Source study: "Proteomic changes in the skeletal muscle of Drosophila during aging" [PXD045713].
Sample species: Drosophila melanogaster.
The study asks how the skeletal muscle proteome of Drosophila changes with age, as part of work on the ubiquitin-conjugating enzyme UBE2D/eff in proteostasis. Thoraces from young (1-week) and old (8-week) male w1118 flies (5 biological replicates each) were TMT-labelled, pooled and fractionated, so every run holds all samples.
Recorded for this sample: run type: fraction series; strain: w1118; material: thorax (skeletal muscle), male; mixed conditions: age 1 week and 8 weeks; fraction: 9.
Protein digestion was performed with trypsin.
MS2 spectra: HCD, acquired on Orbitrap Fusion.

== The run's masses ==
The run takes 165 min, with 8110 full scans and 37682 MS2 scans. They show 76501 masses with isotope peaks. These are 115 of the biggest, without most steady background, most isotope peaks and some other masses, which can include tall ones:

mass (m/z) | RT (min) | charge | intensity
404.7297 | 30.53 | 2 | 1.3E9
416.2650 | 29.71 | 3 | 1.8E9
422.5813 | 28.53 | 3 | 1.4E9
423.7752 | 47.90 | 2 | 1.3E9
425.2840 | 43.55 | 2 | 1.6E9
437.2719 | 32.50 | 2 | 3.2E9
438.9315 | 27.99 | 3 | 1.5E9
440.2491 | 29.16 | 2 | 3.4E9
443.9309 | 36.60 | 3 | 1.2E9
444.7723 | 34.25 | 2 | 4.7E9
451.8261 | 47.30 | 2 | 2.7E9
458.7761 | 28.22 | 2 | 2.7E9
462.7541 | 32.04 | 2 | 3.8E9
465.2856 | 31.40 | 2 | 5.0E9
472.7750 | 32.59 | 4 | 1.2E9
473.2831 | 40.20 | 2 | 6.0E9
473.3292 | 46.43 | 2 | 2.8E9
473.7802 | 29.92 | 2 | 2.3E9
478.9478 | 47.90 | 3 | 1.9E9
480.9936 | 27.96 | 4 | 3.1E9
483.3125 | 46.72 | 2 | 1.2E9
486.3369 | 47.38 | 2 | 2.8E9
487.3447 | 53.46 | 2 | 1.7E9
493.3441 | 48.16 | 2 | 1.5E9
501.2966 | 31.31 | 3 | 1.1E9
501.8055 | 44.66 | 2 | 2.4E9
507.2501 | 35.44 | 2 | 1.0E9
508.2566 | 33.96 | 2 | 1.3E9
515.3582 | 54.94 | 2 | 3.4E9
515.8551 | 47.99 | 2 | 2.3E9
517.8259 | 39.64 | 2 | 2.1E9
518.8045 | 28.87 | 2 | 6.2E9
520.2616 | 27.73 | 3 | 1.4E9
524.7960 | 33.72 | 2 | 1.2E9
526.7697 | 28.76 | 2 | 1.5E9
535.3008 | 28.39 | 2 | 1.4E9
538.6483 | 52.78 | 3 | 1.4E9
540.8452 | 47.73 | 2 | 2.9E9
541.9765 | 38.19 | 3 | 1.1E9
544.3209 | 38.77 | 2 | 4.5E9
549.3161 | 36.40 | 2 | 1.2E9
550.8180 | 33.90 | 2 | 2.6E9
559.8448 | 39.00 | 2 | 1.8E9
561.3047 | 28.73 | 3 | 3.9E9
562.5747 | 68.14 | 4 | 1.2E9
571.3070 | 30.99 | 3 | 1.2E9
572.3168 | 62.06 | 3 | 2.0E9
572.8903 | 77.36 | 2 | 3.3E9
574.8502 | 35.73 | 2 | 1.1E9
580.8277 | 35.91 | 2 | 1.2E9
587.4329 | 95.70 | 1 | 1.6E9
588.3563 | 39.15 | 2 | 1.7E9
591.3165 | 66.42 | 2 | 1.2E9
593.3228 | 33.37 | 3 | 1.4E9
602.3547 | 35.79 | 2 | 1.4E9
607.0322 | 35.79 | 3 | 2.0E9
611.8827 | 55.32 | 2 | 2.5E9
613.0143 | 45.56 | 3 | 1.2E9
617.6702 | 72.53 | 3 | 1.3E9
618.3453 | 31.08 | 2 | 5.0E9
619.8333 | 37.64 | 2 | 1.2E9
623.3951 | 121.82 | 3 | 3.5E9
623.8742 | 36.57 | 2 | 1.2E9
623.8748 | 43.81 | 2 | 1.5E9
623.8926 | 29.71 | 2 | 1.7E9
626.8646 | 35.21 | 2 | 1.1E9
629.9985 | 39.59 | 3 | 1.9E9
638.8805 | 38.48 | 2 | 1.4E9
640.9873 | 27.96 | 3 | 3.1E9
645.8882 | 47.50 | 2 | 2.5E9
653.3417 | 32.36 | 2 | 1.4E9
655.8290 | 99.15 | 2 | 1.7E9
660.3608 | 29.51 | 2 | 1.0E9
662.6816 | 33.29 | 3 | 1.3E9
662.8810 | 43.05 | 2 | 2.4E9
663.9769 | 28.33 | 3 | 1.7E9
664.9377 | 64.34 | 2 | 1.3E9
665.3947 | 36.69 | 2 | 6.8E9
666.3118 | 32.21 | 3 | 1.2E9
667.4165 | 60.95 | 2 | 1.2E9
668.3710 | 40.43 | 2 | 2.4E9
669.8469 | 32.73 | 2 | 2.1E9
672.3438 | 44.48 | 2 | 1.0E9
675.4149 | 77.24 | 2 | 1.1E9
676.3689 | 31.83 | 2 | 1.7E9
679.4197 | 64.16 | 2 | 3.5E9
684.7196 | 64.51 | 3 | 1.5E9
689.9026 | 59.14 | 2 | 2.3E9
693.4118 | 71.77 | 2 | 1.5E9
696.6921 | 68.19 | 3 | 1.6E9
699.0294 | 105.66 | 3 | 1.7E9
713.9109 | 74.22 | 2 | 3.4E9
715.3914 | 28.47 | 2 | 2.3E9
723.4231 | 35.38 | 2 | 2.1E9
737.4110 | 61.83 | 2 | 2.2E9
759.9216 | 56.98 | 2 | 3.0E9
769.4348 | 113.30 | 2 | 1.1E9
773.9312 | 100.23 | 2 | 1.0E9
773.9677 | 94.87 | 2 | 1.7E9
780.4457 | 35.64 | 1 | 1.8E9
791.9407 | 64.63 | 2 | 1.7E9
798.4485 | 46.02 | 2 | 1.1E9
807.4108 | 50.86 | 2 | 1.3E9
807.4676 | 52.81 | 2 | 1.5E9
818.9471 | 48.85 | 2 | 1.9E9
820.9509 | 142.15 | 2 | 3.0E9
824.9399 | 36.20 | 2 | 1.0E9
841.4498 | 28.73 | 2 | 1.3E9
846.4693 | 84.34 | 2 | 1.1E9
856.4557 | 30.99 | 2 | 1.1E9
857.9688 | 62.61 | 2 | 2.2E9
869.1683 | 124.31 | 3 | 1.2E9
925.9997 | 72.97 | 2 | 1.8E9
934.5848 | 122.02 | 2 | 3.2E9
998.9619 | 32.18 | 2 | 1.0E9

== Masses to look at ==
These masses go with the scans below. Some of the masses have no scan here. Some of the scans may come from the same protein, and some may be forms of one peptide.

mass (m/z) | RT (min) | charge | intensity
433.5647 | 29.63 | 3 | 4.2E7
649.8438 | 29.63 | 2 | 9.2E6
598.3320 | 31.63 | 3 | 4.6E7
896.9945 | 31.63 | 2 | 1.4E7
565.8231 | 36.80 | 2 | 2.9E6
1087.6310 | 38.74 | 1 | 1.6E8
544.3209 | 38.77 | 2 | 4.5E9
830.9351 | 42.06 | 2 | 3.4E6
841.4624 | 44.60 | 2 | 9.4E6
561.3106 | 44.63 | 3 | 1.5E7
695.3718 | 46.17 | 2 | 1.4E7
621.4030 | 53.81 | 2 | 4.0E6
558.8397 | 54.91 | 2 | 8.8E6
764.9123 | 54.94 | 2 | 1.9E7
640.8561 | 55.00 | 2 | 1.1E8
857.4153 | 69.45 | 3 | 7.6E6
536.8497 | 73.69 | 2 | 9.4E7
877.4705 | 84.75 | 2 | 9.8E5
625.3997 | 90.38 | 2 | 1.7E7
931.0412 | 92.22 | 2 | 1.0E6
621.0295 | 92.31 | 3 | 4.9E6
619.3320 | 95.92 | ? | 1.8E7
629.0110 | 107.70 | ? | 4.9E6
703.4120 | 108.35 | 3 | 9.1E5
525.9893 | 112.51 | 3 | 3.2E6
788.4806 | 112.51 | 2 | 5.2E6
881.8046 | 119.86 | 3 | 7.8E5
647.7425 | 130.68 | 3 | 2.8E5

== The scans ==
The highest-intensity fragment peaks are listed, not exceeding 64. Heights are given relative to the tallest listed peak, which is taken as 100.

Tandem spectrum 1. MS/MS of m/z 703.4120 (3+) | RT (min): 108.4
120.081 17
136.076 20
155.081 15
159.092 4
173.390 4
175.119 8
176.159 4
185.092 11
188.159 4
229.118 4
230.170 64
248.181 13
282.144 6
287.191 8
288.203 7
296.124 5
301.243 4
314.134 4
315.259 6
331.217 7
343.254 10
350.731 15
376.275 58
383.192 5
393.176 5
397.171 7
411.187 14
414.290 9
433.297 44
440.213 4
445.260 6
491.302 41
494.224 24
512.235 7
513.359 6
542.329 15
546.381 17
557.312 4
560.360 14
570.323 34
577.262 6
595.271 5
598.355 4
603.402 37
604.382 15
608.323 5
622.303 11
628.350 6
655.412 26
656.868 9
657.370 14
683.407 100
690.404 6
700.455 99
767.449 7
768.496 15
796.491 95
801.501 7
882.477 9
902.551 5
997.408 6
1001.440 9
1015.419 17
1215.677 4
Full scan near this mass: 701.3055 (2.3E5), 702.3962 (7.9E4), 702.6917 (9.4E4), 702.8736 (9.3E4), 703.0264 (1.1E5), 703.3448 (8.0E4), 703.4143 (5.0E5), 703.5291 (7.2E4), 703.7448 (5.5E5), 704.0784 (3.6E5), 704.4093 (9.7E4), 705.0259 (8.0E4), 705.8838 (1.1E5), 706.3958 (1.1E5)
Peptide matches:
1) (+229.16)-GPWLLPPSETTPGLGK(+229.16): 99%
Source protein: FI03643p (polybromo-RA, B7FNJ0)
Peaks accounted for:
683.41  b4
700.46  y5
796.49  b5
230.17  cleaved tag
376.28  y1
433.30  y2
603.40  y4
570.32  b3
655.41  a4
546.38  y3
768.50  a5
350.73  y5^2+
542.33  a3
155.08  internal-PG
411.19  internal-PPSE
657.37  y11^2+ 13C
185.09  internal-PS
656.87  y11^2+
287.19  b1
801.50  y6
512.24  internal-PPSET
282.14  internal-PPS
296.12  internal-PSE-18
902.55  y7
314.13  internal-PSE
1215.68  y10
159.09  imm. W

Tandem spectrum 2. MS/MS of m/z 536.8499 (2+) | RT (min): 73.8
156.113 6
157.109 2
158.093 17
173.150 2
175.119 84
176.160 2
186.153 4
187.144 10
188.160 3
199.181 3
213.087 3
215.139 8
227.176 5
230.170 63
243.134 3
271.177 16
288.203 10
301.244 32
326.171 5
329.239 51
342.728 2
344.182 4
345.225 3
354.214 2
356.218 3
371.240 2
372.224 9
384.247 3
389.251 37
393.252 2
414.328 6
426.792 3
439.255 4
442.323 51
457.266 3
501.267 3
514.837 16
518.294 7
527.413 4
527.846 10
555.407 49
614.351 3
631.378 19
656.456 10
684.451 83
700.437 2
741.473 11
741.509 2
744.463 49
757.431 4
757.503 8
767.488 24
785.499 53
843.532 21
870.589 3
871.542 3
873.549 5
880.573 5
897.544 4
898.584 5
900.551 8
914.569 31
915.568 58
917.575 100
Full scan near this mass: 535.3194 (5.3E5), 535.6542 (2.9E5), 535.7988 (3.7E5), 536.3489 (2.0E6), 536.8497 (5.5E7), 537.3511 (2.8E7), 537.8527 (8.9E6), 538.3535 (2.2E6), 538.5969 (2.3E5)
Peptide matches:
1) (+229.16)-VILETLR: 99%
Source protein: Cytochrome P450 4g1 (Cyp4g1, Q9V3S0)
Peaks accounted for:
175.12  y1
684.45  b4
230.17  cleaved tag
785.50  b5
329.24  b1
442.32  b2
555.41  b3
744.46  y6
389.25  y3
301.24  a1
767.49  b5-18
631.38  y5
158.09  y1-17
271.18  y2-17
656.46  a4
288.20  y2
527.85  prec-18^2+
187.14  internal-TL-28
372.22  y3-17
215.14  internal-TL
757.50  a5
518.29  y4
414.33  a2
227.18  internal-IL
880.57  b6-18
326.17  internal-LET-18
898.58  b6
344.18  internal-LET
527.41  a3
457.27  internal-ILET
501.27  y4-17
870.59  a6
356.22  internal-ILE
243.13  internal-LE
614.35  y5-17
199.18  internal-IL-28
371.24  y3-18
157.11  y1-18

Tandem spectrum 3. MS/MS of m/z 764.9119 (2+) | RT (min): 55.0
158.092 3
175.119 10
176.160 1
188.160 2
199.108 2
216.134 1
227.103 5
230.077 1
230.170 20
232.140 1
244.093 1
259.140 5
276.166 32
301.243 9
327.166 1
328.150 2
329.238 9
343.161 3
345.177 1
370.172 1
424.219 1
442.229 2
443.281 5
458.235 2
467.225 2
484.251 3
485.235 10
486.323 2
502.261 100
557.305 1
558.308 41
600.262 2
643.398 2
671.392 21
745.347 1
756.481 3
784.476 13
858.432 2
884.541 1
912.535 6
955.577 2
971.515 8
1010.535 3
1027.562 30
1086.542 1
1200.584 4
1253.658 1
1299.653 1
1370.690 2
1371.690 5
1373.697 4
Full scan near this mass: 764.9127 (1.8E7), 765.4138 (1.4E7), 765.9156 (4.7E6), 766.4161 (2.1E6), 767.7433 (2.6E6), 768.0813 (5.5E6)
Peptide matches:
1) (+229.16)-VNDLIQDPETR: 99%
Source protein: RE66124p (CG13657, Q8SZQ8)
Peaks accounted for:
502.26  y4
558.31  b3
276.17  y2
1027.56  b7
671.39  b4
230.17  cleaved tag
784.48  b5
175.12  y1
485.24  y4-17
329.24  b1
301.24  a1
971.52  y8
912.54  b6
259.14  y2-17
443.28  b2
227.10  internal-PE
1200.58  y10
343.16  internal-NDL
1010.54  b7-17
484.25  y4-18
756.48  a5
158.09  y1-17
328.15  internal-PET
199.11  internal-PE-28
643.40  a4
600.26  y5-17
858.43  y7
244.09  internal-QD
745.35  y6
1086.54  y9
884.54  a6
230.08  internal-ND
1253.66  b9

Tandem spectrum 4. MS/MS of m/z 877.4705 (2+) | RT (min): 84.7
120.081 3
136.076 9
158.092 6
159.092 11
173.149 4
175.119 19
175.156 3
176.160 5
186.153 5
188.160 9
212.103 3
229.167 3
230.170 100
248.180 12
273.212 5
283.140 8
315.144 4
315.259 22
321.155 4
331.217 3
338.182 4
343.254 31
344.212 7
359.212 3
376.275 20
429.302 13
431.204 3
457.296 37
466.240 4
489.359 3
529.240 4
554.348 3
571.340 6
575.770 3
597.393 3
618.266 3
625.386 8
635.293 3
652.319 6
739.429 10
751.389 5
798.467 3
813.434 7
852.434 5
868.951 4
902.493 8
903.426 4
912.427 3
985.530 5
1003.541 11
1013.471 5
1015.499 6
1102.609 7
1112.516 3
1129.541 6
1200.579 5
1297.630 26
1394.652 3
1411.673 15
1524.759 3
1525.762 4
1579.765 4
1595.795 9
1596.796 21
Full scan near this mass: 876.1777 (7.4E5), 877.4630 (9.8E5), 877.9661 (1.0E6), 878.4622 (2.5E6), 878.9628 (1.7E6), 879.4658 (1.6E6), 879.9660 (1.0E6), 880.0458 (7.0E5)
Peptide matches:
1) (+229.16)-LNPANYTVWQYR: 90%
Source protein: Protein farnesyltransferase/geranylgeranyltransferase type-1 subunit alpha (Fnta, Q9VR31)
Peaks accounted for:
230.17  cleaved tag
457.30  b2
343.25  b1
1297.63  y10
315.26  a1
175.12  y1
1411.67  y11
429.30  a2
1003.54  b7
159.09  imm. W
739.43  b5
136.08  imm. Y
902.49  b6
625.39  b4
283.14  internal-NPA
1102.61  b8
1015.50  y7
158.09  y1-17
652.32  y4
1129.54  y8
751.39  y5
1200.58  y9
852.43  y6
985.53  b7-18
868.95  prec-17^2+
321.16  y2-17
338.18  y2
466.24  y3
315.14  internal-WQ
635.29  y4-17
597.39  a4
554.35  b3
212.10  internal-NP
1112.52  y8-17
1394.65  y11-17

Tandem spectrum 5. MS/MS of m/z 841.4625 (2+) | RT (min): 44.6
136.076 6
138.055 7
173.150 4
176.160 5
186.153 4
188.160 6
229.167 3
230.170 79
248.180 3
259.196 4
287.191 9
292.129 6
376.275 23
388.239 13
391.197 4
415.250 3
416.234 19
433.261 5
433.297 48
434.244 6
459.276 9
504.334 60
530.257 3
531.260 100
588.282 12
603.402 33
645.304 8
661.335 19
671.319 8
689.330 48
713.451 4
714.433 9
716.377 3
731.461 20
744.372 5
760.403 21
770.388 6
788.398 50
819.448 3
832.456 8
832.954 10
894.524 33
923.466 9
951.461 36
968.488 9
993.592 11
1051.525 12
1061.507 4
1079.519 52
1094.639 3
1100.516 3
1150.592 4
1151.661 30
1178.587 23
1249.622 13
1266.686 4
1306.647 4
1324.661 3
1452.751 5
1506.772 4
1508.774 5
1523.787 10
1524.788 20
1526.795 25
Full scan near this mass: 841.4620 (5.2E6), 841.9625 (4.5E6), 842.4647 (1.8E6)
Peptide matches:
1) (+229.16)-GEDGTVYQVAGK(+229.16): 99%
Source protein: SD06626p (Chro, Q8T9D1)
Peaks accounted for:
531.26  b3
230.17  cleaved tag
504.33  y3
1079.52  b8
788.40  b6
433.30  y2
689.33  b5
951.46  b7
894.52  y6
603.40  y4
1151.66  y9
376.28  y1
1178.59  b9
760.40  a6
731.46  y5
416.23  b2
661.34  a5
1249.62  b10
388.24  a2
588.28  b4
1051.53  a8
993.59  y7
832.95  prec-17^2+
923.47  a7
287.19  b1
714.43  y5-17
832.46  prec-18^2+
671.32  b5-18
292.13  internal-YQ
770.39  b6-18
136.08  imm. Y
1306.65  b11
1266.69  y10
259.20  a1
1061.51  b8-18
391.20  internal-VYQ
1150.59  a9
1094.64  y8

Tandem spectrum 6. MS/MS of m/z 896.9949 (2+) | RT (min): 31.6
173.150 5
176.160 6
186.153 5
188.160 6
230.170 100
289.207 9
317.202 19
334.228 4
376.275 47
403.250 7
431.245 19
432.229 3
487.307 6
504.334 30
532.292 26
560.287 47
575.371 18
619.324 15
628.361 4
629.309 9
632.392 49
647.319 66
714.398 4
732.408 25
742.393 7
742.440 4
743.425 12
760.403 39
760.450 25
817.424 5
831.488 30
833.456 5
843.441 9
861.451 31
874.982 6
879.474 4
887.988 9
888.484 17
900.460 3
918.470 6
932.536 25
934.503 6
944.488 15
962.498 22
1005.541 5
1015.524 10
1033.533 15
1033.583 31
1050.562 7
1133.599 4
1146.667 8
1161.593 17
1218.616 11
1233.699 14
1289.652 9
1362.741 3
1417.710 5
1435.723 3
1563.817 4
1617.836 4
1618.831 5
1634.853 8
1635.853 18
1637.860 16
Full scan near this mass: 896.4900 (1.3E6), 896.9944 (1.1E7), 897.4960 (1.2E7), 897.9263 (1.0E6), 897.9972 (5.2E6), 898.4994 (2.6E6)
Peptide matches:
1) (+229.16)-SNESITTAQGAQK(+229.16): 99%
Source protein: Ubiquitin carboxyl-terminal hydrolase 7 (Usp7, Q9VYQ8)
Peaks accounted for:
230.17  cleaved tag
647.32  b4
632.39  y4
376.28  y1
560.29  b3
760.40  b5
1033.58  y8
861.45  b6
831.49  y6
504.33  y2
532.29  a3
760.45  y5
932.54  y7
732.41  a5
962.50  b7
317.20  b1
431.25  b2
575.37  y3
888.48  prec-17^2+
1161.59  b9
619.32  a4
944.49  b7-18
1033.53  b8
1233.70  y10
743.43  y5-17
1218.62  b10
1015.52  b8-18
1289.65  b11
629.31  b4-18
843.44  b6-18
887.99  prec-18^2+
289.21  a1
1146.67  y9
403.25  a2
742.39  b5-18
934.50  a7
487.31  y2-17
833.46  a6
1005.54  a8
1417.71  b12
1133.60  a9
1362.74  y11

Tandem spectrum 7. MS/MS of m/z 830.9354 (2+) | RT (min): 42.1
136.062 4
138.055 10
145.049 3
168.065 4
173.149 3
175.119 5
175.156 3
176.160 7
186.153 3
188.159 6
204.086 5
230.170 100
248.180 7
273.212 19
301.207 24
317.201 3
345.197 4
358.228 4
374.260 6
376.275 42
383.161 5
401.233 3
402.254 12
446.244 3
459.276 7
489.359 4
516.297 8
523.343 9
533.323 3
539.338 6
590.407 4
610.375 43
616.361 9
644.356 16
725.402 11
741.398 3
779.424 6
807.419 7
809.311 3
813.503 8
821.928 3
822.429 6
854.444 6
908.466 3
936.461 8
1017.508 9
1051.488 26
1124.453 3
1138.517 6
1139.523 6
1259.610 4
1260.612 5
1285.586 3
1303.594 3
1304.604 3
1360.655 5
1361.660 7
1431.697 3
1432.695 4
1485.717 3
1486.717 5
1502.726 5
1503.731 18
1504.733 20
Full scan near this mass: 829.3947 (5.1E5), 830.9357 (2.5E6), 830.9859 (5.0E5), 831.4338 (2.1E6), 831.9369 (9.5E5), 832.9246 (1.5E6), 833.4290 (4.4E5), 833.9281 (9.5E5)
Peptide matches:
1) (+229.16)-ATGGQYEDSFK(+229.16): 99%
Source protein: Sponge, isoform E (spg, Q9VAS8)
Peaks accounted for:
230.17  cleaved tag
610.38  y3
376.28  y1
1051.49  b8
301.21  b1
273.21  a1
644.36  b5
402.25  b2
725.40  y4
616.36  a5
523.34  y2
1017.51  y6
936.46  b7
516.30  b4
459.28  b3
807.42  b6
1361.66  y10 13C
822.43  prec-18^2+ 13C
854.44  y5
1139.52  b9 13C
1138.52  b9
779.42  a6
374.26  a2
1260.61  y9 13C
1360.66  y10
1259.61  y9
821.93  prec-18^2+
1285.59  b10
908.47  a7

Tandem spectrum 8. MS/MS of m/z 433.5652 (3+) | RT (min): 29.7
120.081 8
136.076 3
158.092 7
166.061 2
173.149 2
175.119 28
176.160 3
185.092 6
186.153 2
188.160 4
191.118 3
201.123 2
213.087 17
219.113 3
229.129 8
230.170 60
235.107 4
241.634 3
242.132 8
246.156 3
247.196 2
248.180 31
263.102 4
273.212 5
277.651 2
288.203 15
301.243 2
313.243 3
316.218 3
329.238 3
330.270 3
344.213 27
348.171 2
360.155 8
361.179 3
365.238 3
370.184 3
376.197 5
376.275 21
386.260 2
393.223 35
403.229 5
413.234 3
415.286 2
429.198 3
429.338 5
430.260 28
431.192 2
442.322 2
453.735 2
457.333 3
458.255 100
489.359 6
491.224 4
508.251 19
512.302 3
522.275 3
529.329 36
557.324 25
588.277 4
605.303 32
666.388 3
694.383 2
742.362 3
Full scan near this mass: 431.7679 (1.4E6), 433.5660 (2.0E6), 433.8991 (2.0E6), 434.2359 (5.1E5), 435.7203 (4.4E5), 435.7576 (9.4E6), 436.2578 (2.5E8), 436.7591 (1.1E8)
Peptide matches:
1) (+229.16)-NNVHPDFAR: 99%
Source protein: LD01482p (Elmod, Q9VI65)
Peaks accounted for:
458.26  b2
230.17  cleaved tag
529.33  a3
393.22  y3
605.30  y5
430.26  a2
175.12  y1
344.21  b1
557.32  b3
508.25  y4
213.09  internal-PD
360.16  internal-PDF
229.13  y2-17
120.08  imm. F
158.09  y1-17
185.09  internal-PD-28
376.20  y3-17
263.10  internal-DF
235.11  internal-DF-28
491.22  y4-17
588.28  y5-17
246.16  y2
316.22  a1
742.36  y6
219.11  internal-FA
666.39  a4
191.12  internal-FA-28
431.19  internal-PDFA
453.74  b6^2+
694.38  b4

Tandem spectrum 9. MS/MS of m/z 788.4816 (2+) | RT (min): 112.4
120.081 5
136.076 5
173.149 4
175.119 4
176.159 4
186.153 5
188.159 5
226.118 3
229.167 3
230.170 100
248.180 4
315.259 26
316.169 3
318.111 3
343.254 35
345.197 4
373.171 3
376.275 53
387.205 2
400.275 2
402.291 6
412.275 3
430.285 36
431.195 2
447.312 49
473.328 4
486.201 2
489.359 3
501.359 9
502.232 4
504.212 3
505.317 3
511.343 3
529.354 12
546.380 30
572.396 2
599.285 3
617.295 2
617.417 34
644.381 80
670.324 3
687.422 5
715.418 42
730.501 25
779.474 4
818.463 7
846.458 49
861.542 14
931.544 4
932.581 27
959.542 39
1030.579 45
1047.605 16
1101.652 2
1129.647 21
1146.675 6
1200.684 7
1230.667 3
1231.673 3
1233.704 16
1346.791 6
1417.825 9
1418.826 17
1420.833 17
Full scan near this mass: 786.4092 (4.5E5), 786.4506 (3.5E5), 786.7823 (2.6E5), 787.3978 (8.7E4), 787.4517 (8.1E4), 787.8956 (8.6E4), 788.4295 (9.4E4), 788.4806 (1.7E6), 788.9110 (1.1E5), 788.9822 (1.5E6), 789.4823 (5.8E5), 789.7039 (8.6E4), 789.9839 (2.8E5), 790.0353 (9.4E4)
Peptide matches:
1) (+229.16)-LSVDAMLAVAK(+229.16): 99%
Source protein: Sugar phosphate phosphatase (CG11474, Q86NX6)
Peaks accounted for:
230.17  cleaved tag
644.38  b4
376.28  y1
447.31  y2
846.46  b6
1030.58  b8
715.42  b5
959.54  b7
430.29  b2
343.25  b1
617.42  y4
546.38  y3
932.58  y7
315.26  a1
730.50  y5
1129.65  b9
1233.70  y10
1047.61  y8
861.54  y6
529.35  b3
501.36  a3
1200.68  b10
818.46  a6
402.29  a2
1146.68  y9
687.42  a5
779.47  prec-18^2+
931.54  a7
412.28  b2-18
316.17  internal-AML
511.34  b3-18
318.11  internal-DAM
373.17  internal-SVDA
431.20  internal-DAML
387.21  internal-AMLA
1101.65  a9

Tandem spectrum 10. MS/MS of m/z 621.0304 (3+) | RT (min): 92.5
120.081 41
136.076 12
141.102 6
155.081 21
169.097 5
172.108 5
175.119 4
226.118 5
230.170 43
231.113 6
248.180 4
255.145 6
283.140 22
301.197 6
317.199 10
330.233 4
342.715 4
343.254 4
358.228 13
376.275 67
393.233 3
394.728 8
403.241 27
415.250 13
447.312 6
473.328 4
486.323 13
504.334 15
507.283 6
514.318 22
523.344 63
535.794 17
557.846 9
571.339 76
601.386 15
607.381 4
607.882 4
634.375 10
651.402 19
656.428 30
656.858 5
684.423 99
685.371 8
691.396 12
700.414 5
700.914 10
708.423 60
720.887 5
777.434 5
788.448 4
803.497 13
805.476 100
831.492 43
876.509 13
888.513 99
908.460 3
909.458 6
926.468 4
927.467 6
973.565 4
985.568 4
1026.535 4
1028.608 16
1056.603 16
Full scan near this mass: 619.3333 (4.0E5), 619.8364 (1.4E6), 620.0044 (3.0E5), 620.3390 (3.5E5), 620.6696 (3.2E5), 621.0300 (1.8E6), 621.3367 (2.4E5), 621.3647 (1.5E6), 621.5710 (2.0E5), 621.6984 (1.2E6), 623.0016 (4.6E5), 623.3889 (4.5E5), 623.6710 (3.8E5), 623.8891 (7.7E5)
Peptide matches:
1) (+229.16)-QGVGLFGPAPGQFK(+229.16): 99%
Source protein: Calcium load-activated calcium channel (anon-37B-2, Q9VJ11)
Peaks accounted for:
805.48  y5
888.51  b7
684.42  b5
571.34  b4
376.28  y1
523.34  y2
708.42  y4
831.49  b6
230.17  cleaved tag
120.08  imm. F
656.43  a5
403.24  y5^2+
514.32  b3
283.14  internal-PGQ
155.08  internal-GP
651.40  y3
1056.60  b9
1028.61  a9
415.25  b2
803.50  a6
486.32  a3
876.51  y6
358.23  b1
691.40  y4-17
634.38  y3-17
394.73  y5-17^2+
507.28  y8-17^2+
141.10  internal-PA-28
226.12  internal-GPA
169.10  internal-PA
973.57  y7
985.57  b8
330.23  a1
788.45  y5-17

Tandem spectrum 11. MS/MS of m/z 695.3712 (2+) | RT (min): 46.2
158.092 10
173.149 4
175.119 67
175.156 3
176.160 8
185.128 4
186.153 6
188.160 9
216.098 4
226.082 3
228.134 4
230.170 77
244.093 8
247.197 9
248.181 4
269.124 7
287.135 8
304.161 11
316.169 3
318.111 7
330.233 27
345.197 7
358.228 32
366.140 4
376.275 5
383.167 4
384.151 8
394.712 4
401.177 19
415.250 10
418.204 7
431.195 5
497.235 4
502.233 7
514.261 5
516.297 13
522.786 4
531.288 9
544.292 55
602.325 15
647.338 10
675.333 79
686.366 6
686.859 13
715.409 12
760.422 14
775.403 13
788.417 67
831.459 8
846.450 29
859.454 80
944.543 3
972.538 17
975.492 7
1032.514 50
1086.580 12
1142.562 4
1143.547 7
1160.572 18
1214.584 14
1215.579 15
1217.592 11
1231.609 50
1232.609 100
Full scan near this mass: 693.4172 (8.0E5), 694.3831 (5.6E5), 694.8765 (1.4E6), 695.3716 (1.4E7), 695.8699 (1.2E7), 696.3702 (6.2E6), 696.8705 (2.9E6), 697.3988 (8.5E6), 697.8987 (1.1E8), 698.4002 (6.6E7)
Peptide matches:
1) (+229.16)-QGEMLALNER: 99%
Source protein: G protein-coupled receptor kinase 1 (Gprk1, P32865)
Peaks accounted for:
859.45  b6
675.33  b4
230.17  cleaved tag
788.42  b5
175.12  y1
544.29  b3
1032.51  y9
358.23  b1
846.45  y7
330.23  a1
401.18  y3-17
972.54  b7
602.33  y5
760.42  a5
686.86  prec-17^2+
516.30  a3
715.41  y6
1086.58  b8
304.16  y2
647.34  a4
415.25  b2
158.09  y1-17
531.29  y4
287.14  y2-17
244.09  internal-NE
831.46  a6
318.11  internal-GEM
975.49  y8
418.20  y3
686.37  prec-18^2+
514.26  y4-17
431.20  internal-GEML
216.10  internal-NE-28
228.13  internal-LN
185.13  internal-LA
316.17  internal-MLA
226.08  internal-NE-18
944.54  a7

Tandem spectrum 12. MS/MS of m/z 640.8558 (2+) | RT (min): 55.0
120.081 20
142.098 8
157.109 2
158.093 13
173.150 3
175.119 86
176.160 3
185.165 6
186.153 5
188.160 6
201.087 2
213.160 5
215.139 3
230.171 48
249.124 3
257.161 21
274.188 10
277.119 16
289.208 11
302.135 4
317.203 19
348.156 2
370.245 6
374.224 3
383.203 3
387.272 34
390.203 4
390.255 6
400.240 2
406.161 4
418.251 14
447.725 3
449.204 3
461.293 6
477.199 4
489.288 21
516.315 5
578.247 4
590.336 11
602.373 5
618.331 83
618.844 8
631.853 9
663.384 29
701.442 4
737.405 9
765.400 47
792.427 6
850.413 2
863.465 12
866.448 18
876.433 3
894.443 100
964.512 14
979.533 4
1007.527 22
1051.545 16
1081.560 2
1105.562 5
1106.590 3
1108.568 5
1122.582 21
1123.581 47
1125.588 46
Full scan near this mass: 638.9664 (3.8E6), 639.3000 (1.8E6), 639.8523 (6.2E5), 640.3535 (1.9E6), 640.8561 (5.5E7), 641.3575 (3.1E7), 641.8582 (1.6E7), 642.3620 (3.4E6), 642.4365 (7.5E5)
Peptide matches:
1) (+229.16)-STAEFEIVR: 99%
Source protein: Actin-related protein 1 (Arp1, P45889)
Peaks accounted for:
894.44  b6
175.12  y1
618.33  b4
230.17  cleaved tag
765.40  b5
387.27  y3
663.38  y5
1007.53  b7
257.16  y2-17
489.29  b3
120.08  imm. F
317.20  b1
866.45  a6
277.12  internal-EF
964.51  y8
418.25  b2
158.09  y1-17
863.47  y7
289.21  a1
590.34  a4
274.19  y2
631.85  prec-18^2+
737.41  a5
792.43  y6
185.17  internal-IV-28
370.25  y3-17
390.26  a2
461.29  a3
213.16  internal-IV
516.32  y4
979.53  a7
390.20  internal-FEI
406.16  internal-EFE
302.14  internal-TAE
477.20  internal-AEFE
249.12  internal-EF-28
876.43  b6-18
1106.59  b8
449.20  internal-TAEF
400.24  b2-18
201.09  internal-AE
348.16  internal-AEF
157.11  y1-18

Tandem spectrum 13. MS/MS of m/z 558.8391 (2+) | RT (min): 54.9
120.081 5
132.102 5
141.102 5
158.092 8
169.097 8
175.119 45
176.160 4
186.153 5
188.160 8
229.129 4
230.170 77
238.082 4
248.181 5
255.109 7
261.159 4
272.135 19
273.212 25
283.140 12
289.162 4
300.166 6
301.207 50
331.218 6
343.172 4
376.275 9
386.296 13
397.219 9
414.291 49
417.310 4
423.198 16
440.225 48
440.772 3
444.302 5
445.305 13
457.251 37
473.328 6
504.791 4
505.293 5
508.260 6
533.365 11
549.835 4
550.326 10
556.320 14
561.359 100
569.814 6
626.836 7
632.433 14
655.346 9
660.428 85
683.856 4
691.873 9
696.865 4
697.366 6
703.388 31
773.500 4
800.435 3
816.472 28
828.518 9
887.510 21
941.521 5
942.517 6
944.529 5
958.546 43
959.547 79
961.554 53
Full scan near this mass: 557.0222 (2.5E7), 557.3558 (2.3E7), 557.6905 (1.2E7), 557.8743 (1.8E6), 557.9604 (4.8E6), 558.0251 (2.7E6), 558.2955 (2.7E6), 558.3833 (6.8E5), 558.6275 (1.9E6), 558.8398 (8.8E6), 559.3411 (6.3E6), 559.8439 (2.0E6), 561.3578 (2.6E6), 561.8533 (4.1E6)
Peptide matches:
1) (+229.16)-AIFVPANR: 99%
Source protein: ubiquitinyl hydrolase 1 (CYLD, Q8SYF0)
Peaks accounted for:
561.36  b3
660.43  b4
230.17  cleaved tag
301.21  b1
414.29  b2
440.23  y4-17
175.12  y1
457.25  y4
703.39  y6
816.47  y7
273.21  a1
272.14  y2-17
632.43  a4
556.32  y5
386.30  a2
283.14  internal-PAN
533.37  a3
550.33  prec-17^2+
828.52  b6
169.10  internal-PA
158.09  y1-17
141.10  internal-PA-28
120.08  imm. F
343.17  y3-17
549.84  prec-18^2+
261.16  internal-IF
289.16  y2
229.13  y4^2+

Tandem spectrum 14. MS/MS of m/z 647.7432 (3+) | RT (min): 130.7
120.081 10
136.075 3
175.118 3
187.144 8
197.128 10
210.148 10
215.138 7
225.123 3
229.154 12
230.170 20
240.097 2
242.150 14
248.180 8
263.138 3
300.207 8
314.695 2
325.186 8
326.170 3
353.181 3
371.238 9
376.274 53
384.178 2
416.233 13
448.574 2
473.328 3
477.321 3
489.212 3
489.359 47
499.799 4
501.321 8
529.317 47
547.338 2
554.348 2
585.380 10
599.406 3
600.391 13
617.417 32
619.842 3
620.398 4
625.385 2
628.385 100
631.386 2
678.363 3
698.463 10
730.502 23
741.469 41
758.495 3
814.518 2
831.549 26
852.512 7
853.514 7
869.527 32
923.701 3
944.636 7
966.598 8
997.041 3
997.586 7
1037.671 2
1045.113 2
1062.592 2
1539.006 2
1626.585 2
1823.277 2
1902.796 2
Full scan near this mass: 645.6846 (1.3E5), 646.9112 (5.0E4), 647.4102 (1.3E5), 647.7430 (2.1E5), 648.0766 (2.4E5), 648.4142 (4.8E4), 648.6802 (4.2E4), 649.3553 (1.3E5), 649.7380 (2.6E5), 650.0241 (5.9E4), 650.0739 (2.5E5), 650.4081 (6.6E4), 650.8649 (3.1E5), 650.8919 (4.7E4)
Peptide matches:
1) (+229.16)-DALVLQQLTLQLK(+229.16): 99%
Source protein: FI03643p (polybromo-RA, B7FNJ0)
Peaks accounted for:
628.39  b4
376.27  y1
489.36  y2
529.32  b3
741.47  b5
869.53  b6
617.42  y3
831.55  y5
730.50  y4
230.17  cleaved tag
242.15  internal-LQ
416.23  b2
600.39  y3-17
197.13  internal-LT-18
187.14  internal-LT-28
501.32  a3
215.14  internal-LT
997.59  b7
944.64  y6
599.41  y3-18
814.52  y5-17

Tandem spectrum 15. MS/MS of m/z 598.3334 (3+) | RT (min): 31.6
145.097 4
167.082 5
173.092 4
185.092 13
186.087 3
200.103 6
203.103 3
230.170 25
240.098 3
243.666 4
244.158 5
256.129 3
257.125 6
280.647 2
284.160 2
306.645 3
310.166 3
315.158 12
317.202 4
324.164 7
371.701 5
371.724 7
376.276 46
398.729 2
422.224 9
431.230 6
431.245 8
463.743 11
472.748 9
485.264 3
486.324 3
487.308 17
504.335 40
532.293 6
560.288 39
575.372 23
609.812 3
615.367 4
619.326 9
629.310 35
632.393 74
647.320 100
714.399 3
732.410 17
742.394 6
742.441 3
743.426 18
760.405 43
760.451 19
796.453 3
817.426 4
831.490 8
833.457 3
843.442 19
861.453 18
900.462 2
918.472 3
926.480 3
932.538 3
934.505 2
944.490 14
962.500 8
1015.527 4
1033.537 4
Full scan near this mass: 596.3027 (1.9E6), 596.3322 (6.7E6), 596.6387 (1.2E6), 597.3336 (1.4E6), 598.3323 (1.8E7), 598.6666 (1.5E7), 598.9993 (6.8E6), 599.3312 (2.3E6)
The same neutral mass as scan 6, in a different charge state and at about the same time. The peaks in common include scan 6's b8, y1, y2, y3, y4, y5, y6 and y7.
Peptide matches:
1) (+229.16)-SNESITTAQGAQK(+229.16): 99%
Source protein: Ubiquitin carboxyl-terminal hydrolase 7 (Usp7, Q9VYQ8)
Peaks accounted for:
647.32  b4
632.39  y4
376.28  y1
760.41  b5
504.34  y2
560.29  b3
629.31  b4-18
230.17  cleaved tag
575.37  y3
760.45  y5
843.44  b6-18
861.45  b6
743.43  y5-17
732.41  a5
487.31  y2-17
944.49  b7-18
185.09  internal-TT-18
619.33  a4
962.50  b7
431.25  b2
831.49  y6
532.29  a3
742.39  b5-18
257.13  internal-AQG
200.10  internal-AQ
244.16  y2-17^2+
145.10  internal-TA-28
173.09  internal-TA
1033.54  b8
1015.53  b8-18
615.37  y4-17
317.20  b1
486.32  y2-18
186.09  internal-QG
932.54  y7
833.46  a6
203.10  internal-TT
934.51  a7

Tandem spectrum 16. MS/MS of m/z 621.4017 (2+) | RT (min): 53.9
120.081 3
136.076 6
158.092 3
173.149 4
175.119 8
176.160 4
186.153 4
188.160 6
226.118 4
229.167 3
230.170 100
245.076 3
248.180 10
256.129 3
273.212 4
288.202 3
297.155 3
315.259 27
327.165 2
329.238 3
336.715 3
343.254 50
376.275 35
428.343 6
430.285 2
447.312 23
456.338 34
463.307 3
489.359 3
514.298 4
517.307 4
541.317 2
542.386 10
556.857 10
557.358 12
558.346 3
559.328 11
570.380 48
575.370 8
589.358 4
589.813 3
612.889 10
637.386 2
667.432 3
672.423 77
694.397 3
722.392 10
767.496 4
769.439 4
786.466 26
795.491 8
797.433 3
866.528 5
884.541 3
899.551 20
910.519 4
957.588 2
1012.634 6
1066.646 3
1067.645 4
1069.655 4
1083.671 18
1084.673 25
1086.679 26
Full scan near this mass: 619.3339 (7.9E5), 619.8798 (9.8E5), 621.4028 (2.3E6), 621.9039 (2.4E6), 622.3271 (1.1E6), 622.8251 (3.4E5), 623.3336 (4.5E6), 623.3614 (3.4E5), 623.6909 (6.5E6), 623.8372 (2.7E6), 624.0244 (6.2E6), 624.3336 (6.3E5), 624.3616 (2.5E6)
Peptide matches:
1) (+229.16)-LLNPQAK(+229.16): 99%
Source protein: alpha-glucosidase (Mal-A6, A1Z7F1)
Peaks accounted for:
230.17  cleaved tag
672.42  y4
343.25  b1
570.38  b3
376.28  y1
456.34  b2
315.26  a1
786.47  y5
447.31  y2
899.55  y6
557.36  y3-18
612.89  prec-17^2+
542.39  a3
795.49  b5
575.37  y3
428.34  a2
866.53  b6
767.50  a5
226.12  internal-PQ
769.44  y5-17
297.16  internal-PQA
336.72  y4^2+
558.35  y3-17
667.43  b4
430.29  y2-17

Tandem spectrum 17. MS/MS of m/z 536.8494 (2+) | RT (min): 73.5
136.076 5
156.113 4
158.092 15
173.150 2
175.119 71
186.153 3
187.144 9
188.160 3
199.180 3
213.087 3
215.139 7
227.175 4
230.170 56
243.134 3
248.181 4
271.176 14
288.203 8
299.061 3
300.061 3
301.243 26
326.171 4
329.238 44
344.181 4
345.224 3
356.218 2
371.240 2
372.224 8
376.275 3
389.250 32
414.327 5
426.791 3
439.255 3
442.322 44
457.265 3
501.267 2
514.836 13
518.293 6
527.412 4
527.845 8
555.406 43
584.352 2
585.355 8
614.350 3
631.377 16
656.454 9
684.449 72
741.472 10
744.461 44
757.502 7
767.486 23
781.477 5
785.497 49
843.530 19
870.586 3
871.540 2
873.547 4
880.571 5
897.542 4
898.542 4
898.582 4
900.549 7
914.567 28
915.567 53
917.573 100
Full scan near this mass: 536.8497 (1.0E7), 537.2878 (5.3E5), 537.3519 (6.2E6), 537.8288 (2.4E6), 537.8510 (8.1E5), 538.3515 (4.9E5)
Same precursor as scan 2 and at about the same time. The peaks in common include that scan's b5, b6, y1, y2, y3, y4, y5 and y6.
Peptide matches:
1) (+229.16)-VILETLR: 99%
Source protein: Cytochrome P450 4g1 (Cyp4g1, Q9V3S0)
Peaks accounted for:
684.45  b4
175.12  y1
230.17  cleaved tag
785.50  b5
744.46  y6
442.32  b2
329.24  b1
555.41  b3
389.25  y3
301.24  a1
767.49  b5-18
631.38  y5
158.09  y1-17
271.18  y2-17
656.45  a4
187.14  internal-TL-28
527.85  prec-18^2+
288.20  y2
372.22  y3-17
757.50  a5
215.14  internal-TL
518.29  y4
880.57  b6-18
414.33  a2
898.58  b6
227.18  internal-IL
326.17  internal-LET-18
527.41  a3
344.18  internal-LET
243.13  internal-LE
457.27  internal-ILET
199.18  internal-IL-28
870.59  a6
614.35  y5-17
501.27  y4-17
356.22  internal-ILE
371.24  y3-18

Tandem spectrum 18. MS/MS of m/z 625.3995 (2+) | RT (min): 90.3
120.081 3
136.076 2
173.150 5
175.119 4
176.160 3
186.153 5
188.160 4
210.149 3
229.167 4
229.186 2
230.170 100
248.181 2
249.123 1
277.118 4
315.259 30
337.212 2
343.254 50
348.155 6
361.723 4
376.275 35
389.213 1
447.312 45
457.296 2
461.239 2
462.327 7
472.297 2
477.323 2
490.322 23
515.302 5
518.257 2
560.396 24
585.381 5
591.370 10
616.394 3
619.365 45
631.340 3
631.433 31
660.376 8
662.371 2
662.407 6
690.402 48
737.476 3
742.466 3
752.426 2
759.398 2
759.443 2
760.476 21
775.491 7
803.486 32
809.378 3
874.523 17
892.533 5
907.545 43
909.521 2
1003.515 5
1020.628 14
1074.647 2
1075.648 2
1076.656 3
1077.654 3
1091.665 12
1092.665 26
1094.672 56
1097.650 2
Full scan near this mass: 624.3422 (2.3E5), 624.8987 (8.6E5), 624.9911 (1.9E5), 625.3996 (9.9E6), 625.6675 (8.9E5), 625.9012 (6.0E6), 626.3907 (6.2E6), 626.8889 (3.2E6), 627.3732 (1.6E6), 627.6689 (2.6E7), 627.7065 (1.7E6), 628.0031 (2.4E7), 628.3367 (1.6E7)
Peptide matches:
1) (+229.16)-LFEAIAK(+229.16): 99%
Source protein: Aminopeptidase (CG5839, Q8MRN5)
Peaks accounted for:
230.17  cleaved tag
343.25  b1
690.40  b4
447.31  y2
619.37  b3
907.55  y6
376.28  y1
803.49  b5
631.43  y4
315.26  a1
560.40  y3
490.32  b2
760.48  y5
874.52  b6
591.37  a3
462.33  a2
775.49  a5
348.16  internal-FEA
662.41  a4
277.12  internal-FE
120.08  imm. F
616.39  prec-18^2+
742.47  y5-18
461.24  internal-FEAI
249.12  internal-FE-28

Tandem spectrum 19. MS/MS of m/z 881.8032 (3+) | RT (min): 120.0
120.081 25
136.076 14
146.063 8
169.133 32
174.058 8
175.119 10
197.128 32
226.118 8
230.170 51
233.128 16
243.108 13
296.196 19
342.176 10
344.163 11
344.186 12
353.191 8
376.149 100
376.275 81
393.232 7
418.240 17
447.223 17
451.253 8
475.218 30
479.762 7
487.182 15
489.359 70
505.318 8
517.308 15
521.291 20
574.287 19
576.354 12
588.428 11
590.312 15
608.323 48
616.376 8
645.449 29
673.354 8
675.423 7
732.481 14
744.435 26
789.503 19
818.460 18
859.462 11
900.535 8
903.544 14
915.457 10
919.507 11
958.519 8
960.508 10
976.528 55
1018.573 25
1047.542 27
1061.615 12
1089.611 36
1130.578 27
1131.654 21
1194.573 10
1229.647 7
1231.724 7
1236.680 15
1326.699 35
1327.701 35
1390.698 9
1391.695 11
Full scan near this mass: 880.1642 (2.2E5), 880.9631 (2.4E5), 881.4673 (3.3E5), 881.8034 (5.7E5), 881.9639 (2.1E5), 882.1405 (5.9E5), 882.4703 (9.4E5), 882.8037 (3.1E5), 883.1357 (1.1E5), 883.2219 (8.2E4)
Peptide matches:
1) (+42.01)-MEPYDVVVNQPVVIDNGSGVIK(+229.16): 90%
Source protein: Actin-related protein 1 (Arp1, P45889)
Peaks accounted for:
376.15  internal-PYD
376.28  y1
489.36  y2
230.17  cleaved tag
475.22  internal-PYDV
645.45  y4
1018.57  y8
1131.65  y9
296.20  internal-PVV
789.50  y6
574.29  internal-PYDVV
732.48  y5
136.08  imm. Y
903.54  y7
588.43  y3
342.18  internal-VNQ
174.06  b1
673.35  internal-PYDVVV
146.06  a1

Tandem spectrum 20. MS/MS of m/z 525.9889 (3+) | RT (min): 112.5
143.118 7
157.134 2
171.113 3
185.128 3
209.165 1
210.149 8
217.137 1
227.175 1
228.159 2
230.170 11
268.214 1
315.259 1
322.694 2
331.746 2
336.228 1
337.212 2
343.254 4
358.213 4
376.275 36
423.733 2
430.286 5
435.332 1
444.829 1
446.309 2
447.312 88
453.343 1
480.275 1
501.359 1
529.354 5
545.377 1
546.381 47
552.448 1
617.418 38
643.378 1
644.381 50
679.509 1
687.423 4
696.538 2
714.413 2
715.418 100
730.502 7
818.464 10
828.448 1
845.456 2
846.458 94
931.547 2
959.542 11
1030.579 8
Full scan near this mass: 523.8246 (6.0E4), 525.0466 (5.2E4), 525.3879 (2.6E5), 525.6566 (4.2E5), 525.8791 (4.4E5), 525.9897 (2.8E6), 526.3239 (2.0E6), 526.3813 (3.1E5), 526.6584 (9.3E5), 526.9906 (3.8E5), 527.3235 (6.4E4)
Same neutral mass as scan 9, at another charge and at about the same time. Shared peaks include scan 9's b6, b7, b8, y1, y2, y3, y4 and y5.
Peptide matches:
1) (+229.16)-LSVDAMLAVAK(+229.16): 99%
Source protein: Sugar phosphate phosphatase (CG11474, Q86NX6)
Peaks accounted for:
715.42  b5
846.46  b6
447.31  y2
644.38  b4
546.38  y3
617.42  y4
376.28  y1
959.54  b7
230.17  cleaved tag
818.46  a6
1030.58  b8
730.50  y5
143.12  internal-AV-28
430.29  b2
529.35  b3
343.25  b1
687.42  a5
171.11  internal-AV
185.13  internal-LA
157.13  internal-LA-28
931.55  a7
501.36  a3
315.26  a1
828.45  b6-18

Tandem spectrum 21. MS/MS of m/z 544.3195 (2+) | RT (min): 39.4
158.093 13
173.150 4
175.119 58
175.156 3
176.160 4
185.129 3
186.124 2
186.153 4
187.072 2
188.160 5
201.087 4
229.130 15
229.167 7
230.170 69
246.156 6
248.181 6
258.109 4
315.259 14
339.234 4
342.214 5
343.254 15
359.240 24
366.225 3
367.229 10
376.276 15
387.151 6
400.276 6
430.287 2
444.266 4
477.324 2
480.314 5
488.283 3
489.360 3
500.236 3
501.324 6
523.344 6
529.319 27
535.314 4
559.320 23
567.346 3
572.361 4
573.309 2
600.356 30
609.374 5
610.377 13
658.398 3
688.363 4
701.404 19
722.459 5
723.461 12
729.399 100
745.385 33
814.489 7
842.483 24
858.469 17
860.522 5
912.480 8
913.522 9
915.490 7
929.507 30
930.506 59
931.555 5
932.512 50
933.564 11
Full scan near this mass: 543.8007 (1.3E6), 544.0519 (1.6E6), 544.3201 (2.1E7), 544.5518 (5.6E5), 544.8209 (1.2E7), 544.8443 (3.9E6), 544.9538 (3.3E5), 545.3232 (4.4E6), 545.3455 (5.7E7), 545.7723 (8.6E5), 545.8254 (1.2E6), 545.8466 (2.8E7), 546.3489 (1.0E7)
Peptide matches:
1) (+229.16)-LGEAEIAR: 99%
Source protein: Mitochondrial-processing peptidase subunit beta (UQCR-C1, Q9VFF0)
Peaks accounted for:
729.40  b5
230.17  cleaved tag
175.12  y1
745.39  y7
600.36  b4
529.32  b3
842.48  b6
359.24  y3
559.32  y5
701.40  a5
343.25  b1
229.13  y2-17
315.26  a1
158.09  y1-17
913.52  b7
814.49  a6
501.32  a3
246.16  y2
400.28  b2
387.15  internal-GEAE
342.21  y3-17
201.09  internal-EA
258.11  internal-GEA
572.36  a4
535.31  prec-18^2+
688.36  y6
185.13  internal-IA
488.28  y4
187.07  internal-GE

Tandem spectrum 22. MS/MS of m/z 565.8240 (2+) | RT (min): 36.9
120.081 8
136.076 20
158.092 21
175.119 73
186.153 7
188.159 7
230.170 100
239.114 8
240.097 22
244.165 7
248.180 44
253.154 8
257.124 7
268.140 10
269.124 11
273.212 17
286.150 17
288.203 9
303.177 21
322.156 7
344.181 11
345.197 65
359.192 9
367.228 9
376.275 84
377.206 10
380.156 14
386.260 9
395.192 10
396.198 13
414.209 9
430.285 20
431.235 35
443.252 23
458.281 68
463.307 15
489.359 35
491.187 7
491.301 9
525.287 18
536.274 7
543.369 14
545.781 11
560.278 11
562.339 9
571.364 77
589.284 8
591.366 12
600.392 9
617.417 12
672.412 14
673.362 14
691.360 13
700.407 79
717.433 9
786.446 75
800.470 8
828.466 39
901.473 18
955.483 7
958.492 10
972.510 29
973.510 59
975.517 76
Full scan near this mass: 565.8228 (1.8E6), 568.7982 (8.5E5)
Peptide matches:
1) (+229.16)-DLLEQQR: 99%
Source protein: Rootletin, isoform D (Root, Q9VCD1)
Peaks accounted for:
230.17  cleaved tag
700.41  b4
571.36  b3
786.45  y6
175.12  y1
458.28  b2
345.20  b1
828.47  b5
431.24  y3
158.09  y1-17
303.18  y2
430.29  a2
286.15  y2-17
673.36  y5
672.41  a4
543.37  a3
560.28  y4
414.21  y3-17
800.47  a5
257.12  internal-QQ

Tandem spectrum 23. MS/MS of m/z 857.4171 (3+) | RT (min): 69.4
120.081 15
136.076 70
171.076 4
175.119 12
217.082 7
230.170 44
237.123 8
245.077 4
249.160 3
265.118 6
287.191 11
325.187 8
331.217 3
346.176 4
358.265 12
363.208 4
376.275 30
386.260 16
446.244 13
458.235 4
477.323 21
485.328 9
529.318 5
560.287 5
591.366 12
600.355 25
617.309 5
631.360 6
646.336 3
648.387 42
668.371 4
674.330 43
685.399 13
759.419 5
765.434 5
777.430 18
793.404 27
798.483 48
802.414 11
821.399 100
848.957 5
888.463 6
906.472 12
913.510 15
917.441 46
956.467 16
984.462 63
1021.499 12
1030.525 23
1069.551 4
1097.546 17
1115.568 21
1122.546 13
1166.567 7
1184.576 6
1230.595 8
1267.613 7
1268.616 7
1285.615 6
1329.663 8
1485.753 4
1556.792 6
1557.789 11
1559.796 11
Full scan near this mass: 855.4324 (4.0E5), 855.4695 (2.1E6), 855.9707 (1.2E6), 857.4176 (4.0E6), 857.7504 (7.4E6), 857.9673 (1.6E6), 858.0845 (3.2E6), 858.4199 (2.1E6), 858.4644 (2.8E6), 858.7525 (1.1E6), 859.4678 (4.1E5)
Peptide matches:
1) (+229.16)-TDNGGFYLSTYTDEEGNTK(+229.16): 99%
Source protein: Aminopeptidase (CG5839, Q8MRN5)
Peaks accounted for:
821.40  b6
136.08  imm. Y
984.46  b7
230.17  cleaved tag
674.33  b5
648.39  y4
376.28  y1
793.40  a6
477.32  y2
777.43  y5
1097.55  b8
956.47  a7
120.08  imm. F
446.24  b2
1122.55  y8
591.37  y3
358.27  y1-18
1021.50  y7
906.47  y6
237.12  internal-TY-28
217.08  internal-TD
1268.62  b10-18 13C
1267.61  b10-18
1166.57  b9-18
888.46  y6-18
1184.58  b9
631.36  y4-17
1285.62  b10
265.12  internal-TY
759.42  y5-18
617.31  b4
560.29  b3
245.08  internal-DE
1069.55  a8
331.22  b1
646.34  a5

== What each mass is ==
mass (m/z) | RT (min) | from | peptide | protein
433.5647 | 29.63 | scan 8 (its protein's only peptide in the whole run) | (+229.16)-NNVHPDFAR | Elmod (rests on one peptide)
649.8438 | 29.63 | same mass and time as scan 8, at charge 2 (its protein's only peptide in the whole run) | (+229.16)-NNVHPDFAR | Elmod (rests on one peptide)
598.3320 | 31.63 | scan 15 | (+229.16)-SNESITTAQGAQK(+229.16) | Usp7
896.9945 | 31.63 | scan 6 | (+229.16)-SNESITTAQGAQK(+229.16) | Usp7
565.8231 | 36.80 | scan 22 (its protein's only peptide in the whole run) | (+229.16)-DLLEQQR | Root (rests on one peptide)
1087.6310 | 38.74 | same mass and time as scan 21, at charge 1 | (+229.16)-LGEAEIAR | UQCR-C1
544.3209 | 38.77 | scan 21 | (+229.16)-LGEAEIAR | UQCR-C1
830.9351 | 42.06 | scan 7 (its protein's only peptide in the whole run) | (+229.16)-ATGGQYEDSFK(+229.16) | spg (rests on one peptide)
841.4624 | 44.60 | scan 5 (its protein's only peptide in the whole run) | (+229.16)-GEDGTVYQVAGK(+229.16) | Chro (rests on one peptide)
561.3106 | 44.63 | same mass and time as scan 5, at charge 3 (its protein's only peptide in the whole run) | (+229.16)-GEDGTVYQVAGK(+229.16) | Chro (rests on one peptide)
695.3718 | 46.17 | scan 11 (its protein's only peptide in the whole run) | (+229.16)-QGEMLALNER | Gprk1 (rests on one peptide)
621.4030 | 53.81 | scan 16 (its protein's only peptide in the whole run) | (+229.16)-LLNPQAK(+229.16) | Mal-A6 (rests on one peptide)
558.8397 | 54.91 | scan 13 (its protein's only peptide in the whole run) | (+229.16)-AIFVPANR | CYLD (rests on one peptide)
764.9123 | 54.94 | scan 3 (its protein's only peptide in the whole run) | (+229.16)-VNDLIQDPETR | RE66124p (Q8SZQ8) (rests on one peptide)
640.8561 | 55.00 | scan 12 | (+229.16)-STAEFEIVR | Arp1
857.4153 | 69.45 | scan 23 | (+229.16)-TDNGGFYLSTYTDEEGNTK(+229.16) | Aminopeptidase (Q8MRN5)
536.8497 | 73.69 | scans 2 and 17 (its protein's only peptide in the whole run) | (+229.16)-VILETLR | Cyp4g1 (rests on one peptide)
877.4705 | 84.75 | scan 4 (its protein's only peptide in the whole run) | (+229.16)-LNPANYTVWQYR | Fnta (rests on one peptide)
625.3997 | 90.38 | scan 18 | (+229.16)-LFEAIAK(+229.16) | Aminopeptidase (Q8MRN5)
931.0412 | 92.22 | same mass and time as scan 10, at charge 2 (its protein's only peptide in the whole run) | (+229.16)-QGVGLFGPAPGQFK(+229.16) | anon-37B-2 (rests on one peptide)
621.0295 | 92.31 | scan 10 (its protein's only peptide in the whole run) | (+229.16)-QGVGLFGPAPGQFK(+229.16) | anon-37B-2 (rests on one peptide)
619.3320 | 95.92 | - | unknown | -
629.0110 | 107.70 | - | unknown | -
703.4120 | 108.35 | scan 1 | (+229.16)-GPWLLPPSETTPGLGK(+229.16) | polybromo-RA
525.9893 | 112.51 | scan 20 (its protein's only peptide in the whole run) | (+229.16)-LSVDAMLAVAK(+229.16) | Sugar phosphate phosphatase (Q86NX6) (rests on one peptide)
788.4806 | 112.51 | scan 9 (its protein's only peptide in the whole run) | (+229.16)-LSVDAMLAVAK(+229.16) | Sugar phosphate phosphatase (Q86NX6) (rests on one peptide)
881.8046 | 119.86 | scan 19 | (+42.01)-MEPYDVVVNQPVVIDNGSGVIK(+229.16) | Arp1
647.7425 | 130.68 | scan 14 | (+229.16)-DALVLQQLTLQLK(+229.16) | polybromo-RA

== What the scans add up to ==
- Scans 1 and 14: 2 peptides of FI03643p (polybromo-RA, B7FNJ0). These scans cover residues 758-770 and 1182-1197 of its 1680 residues.
- Scans 12 and 19: 2 peptides of Actin-related protein 1 (Arp1, P45889). These scans cover residues 1-22 and 207-215 of its 376 residues.
- Scans 18 and 23: 2 peptides of Aminopeptidase (CG5839, Q8MRN5). These scans cover residues 164-182 and 481-487 of its 952 residues.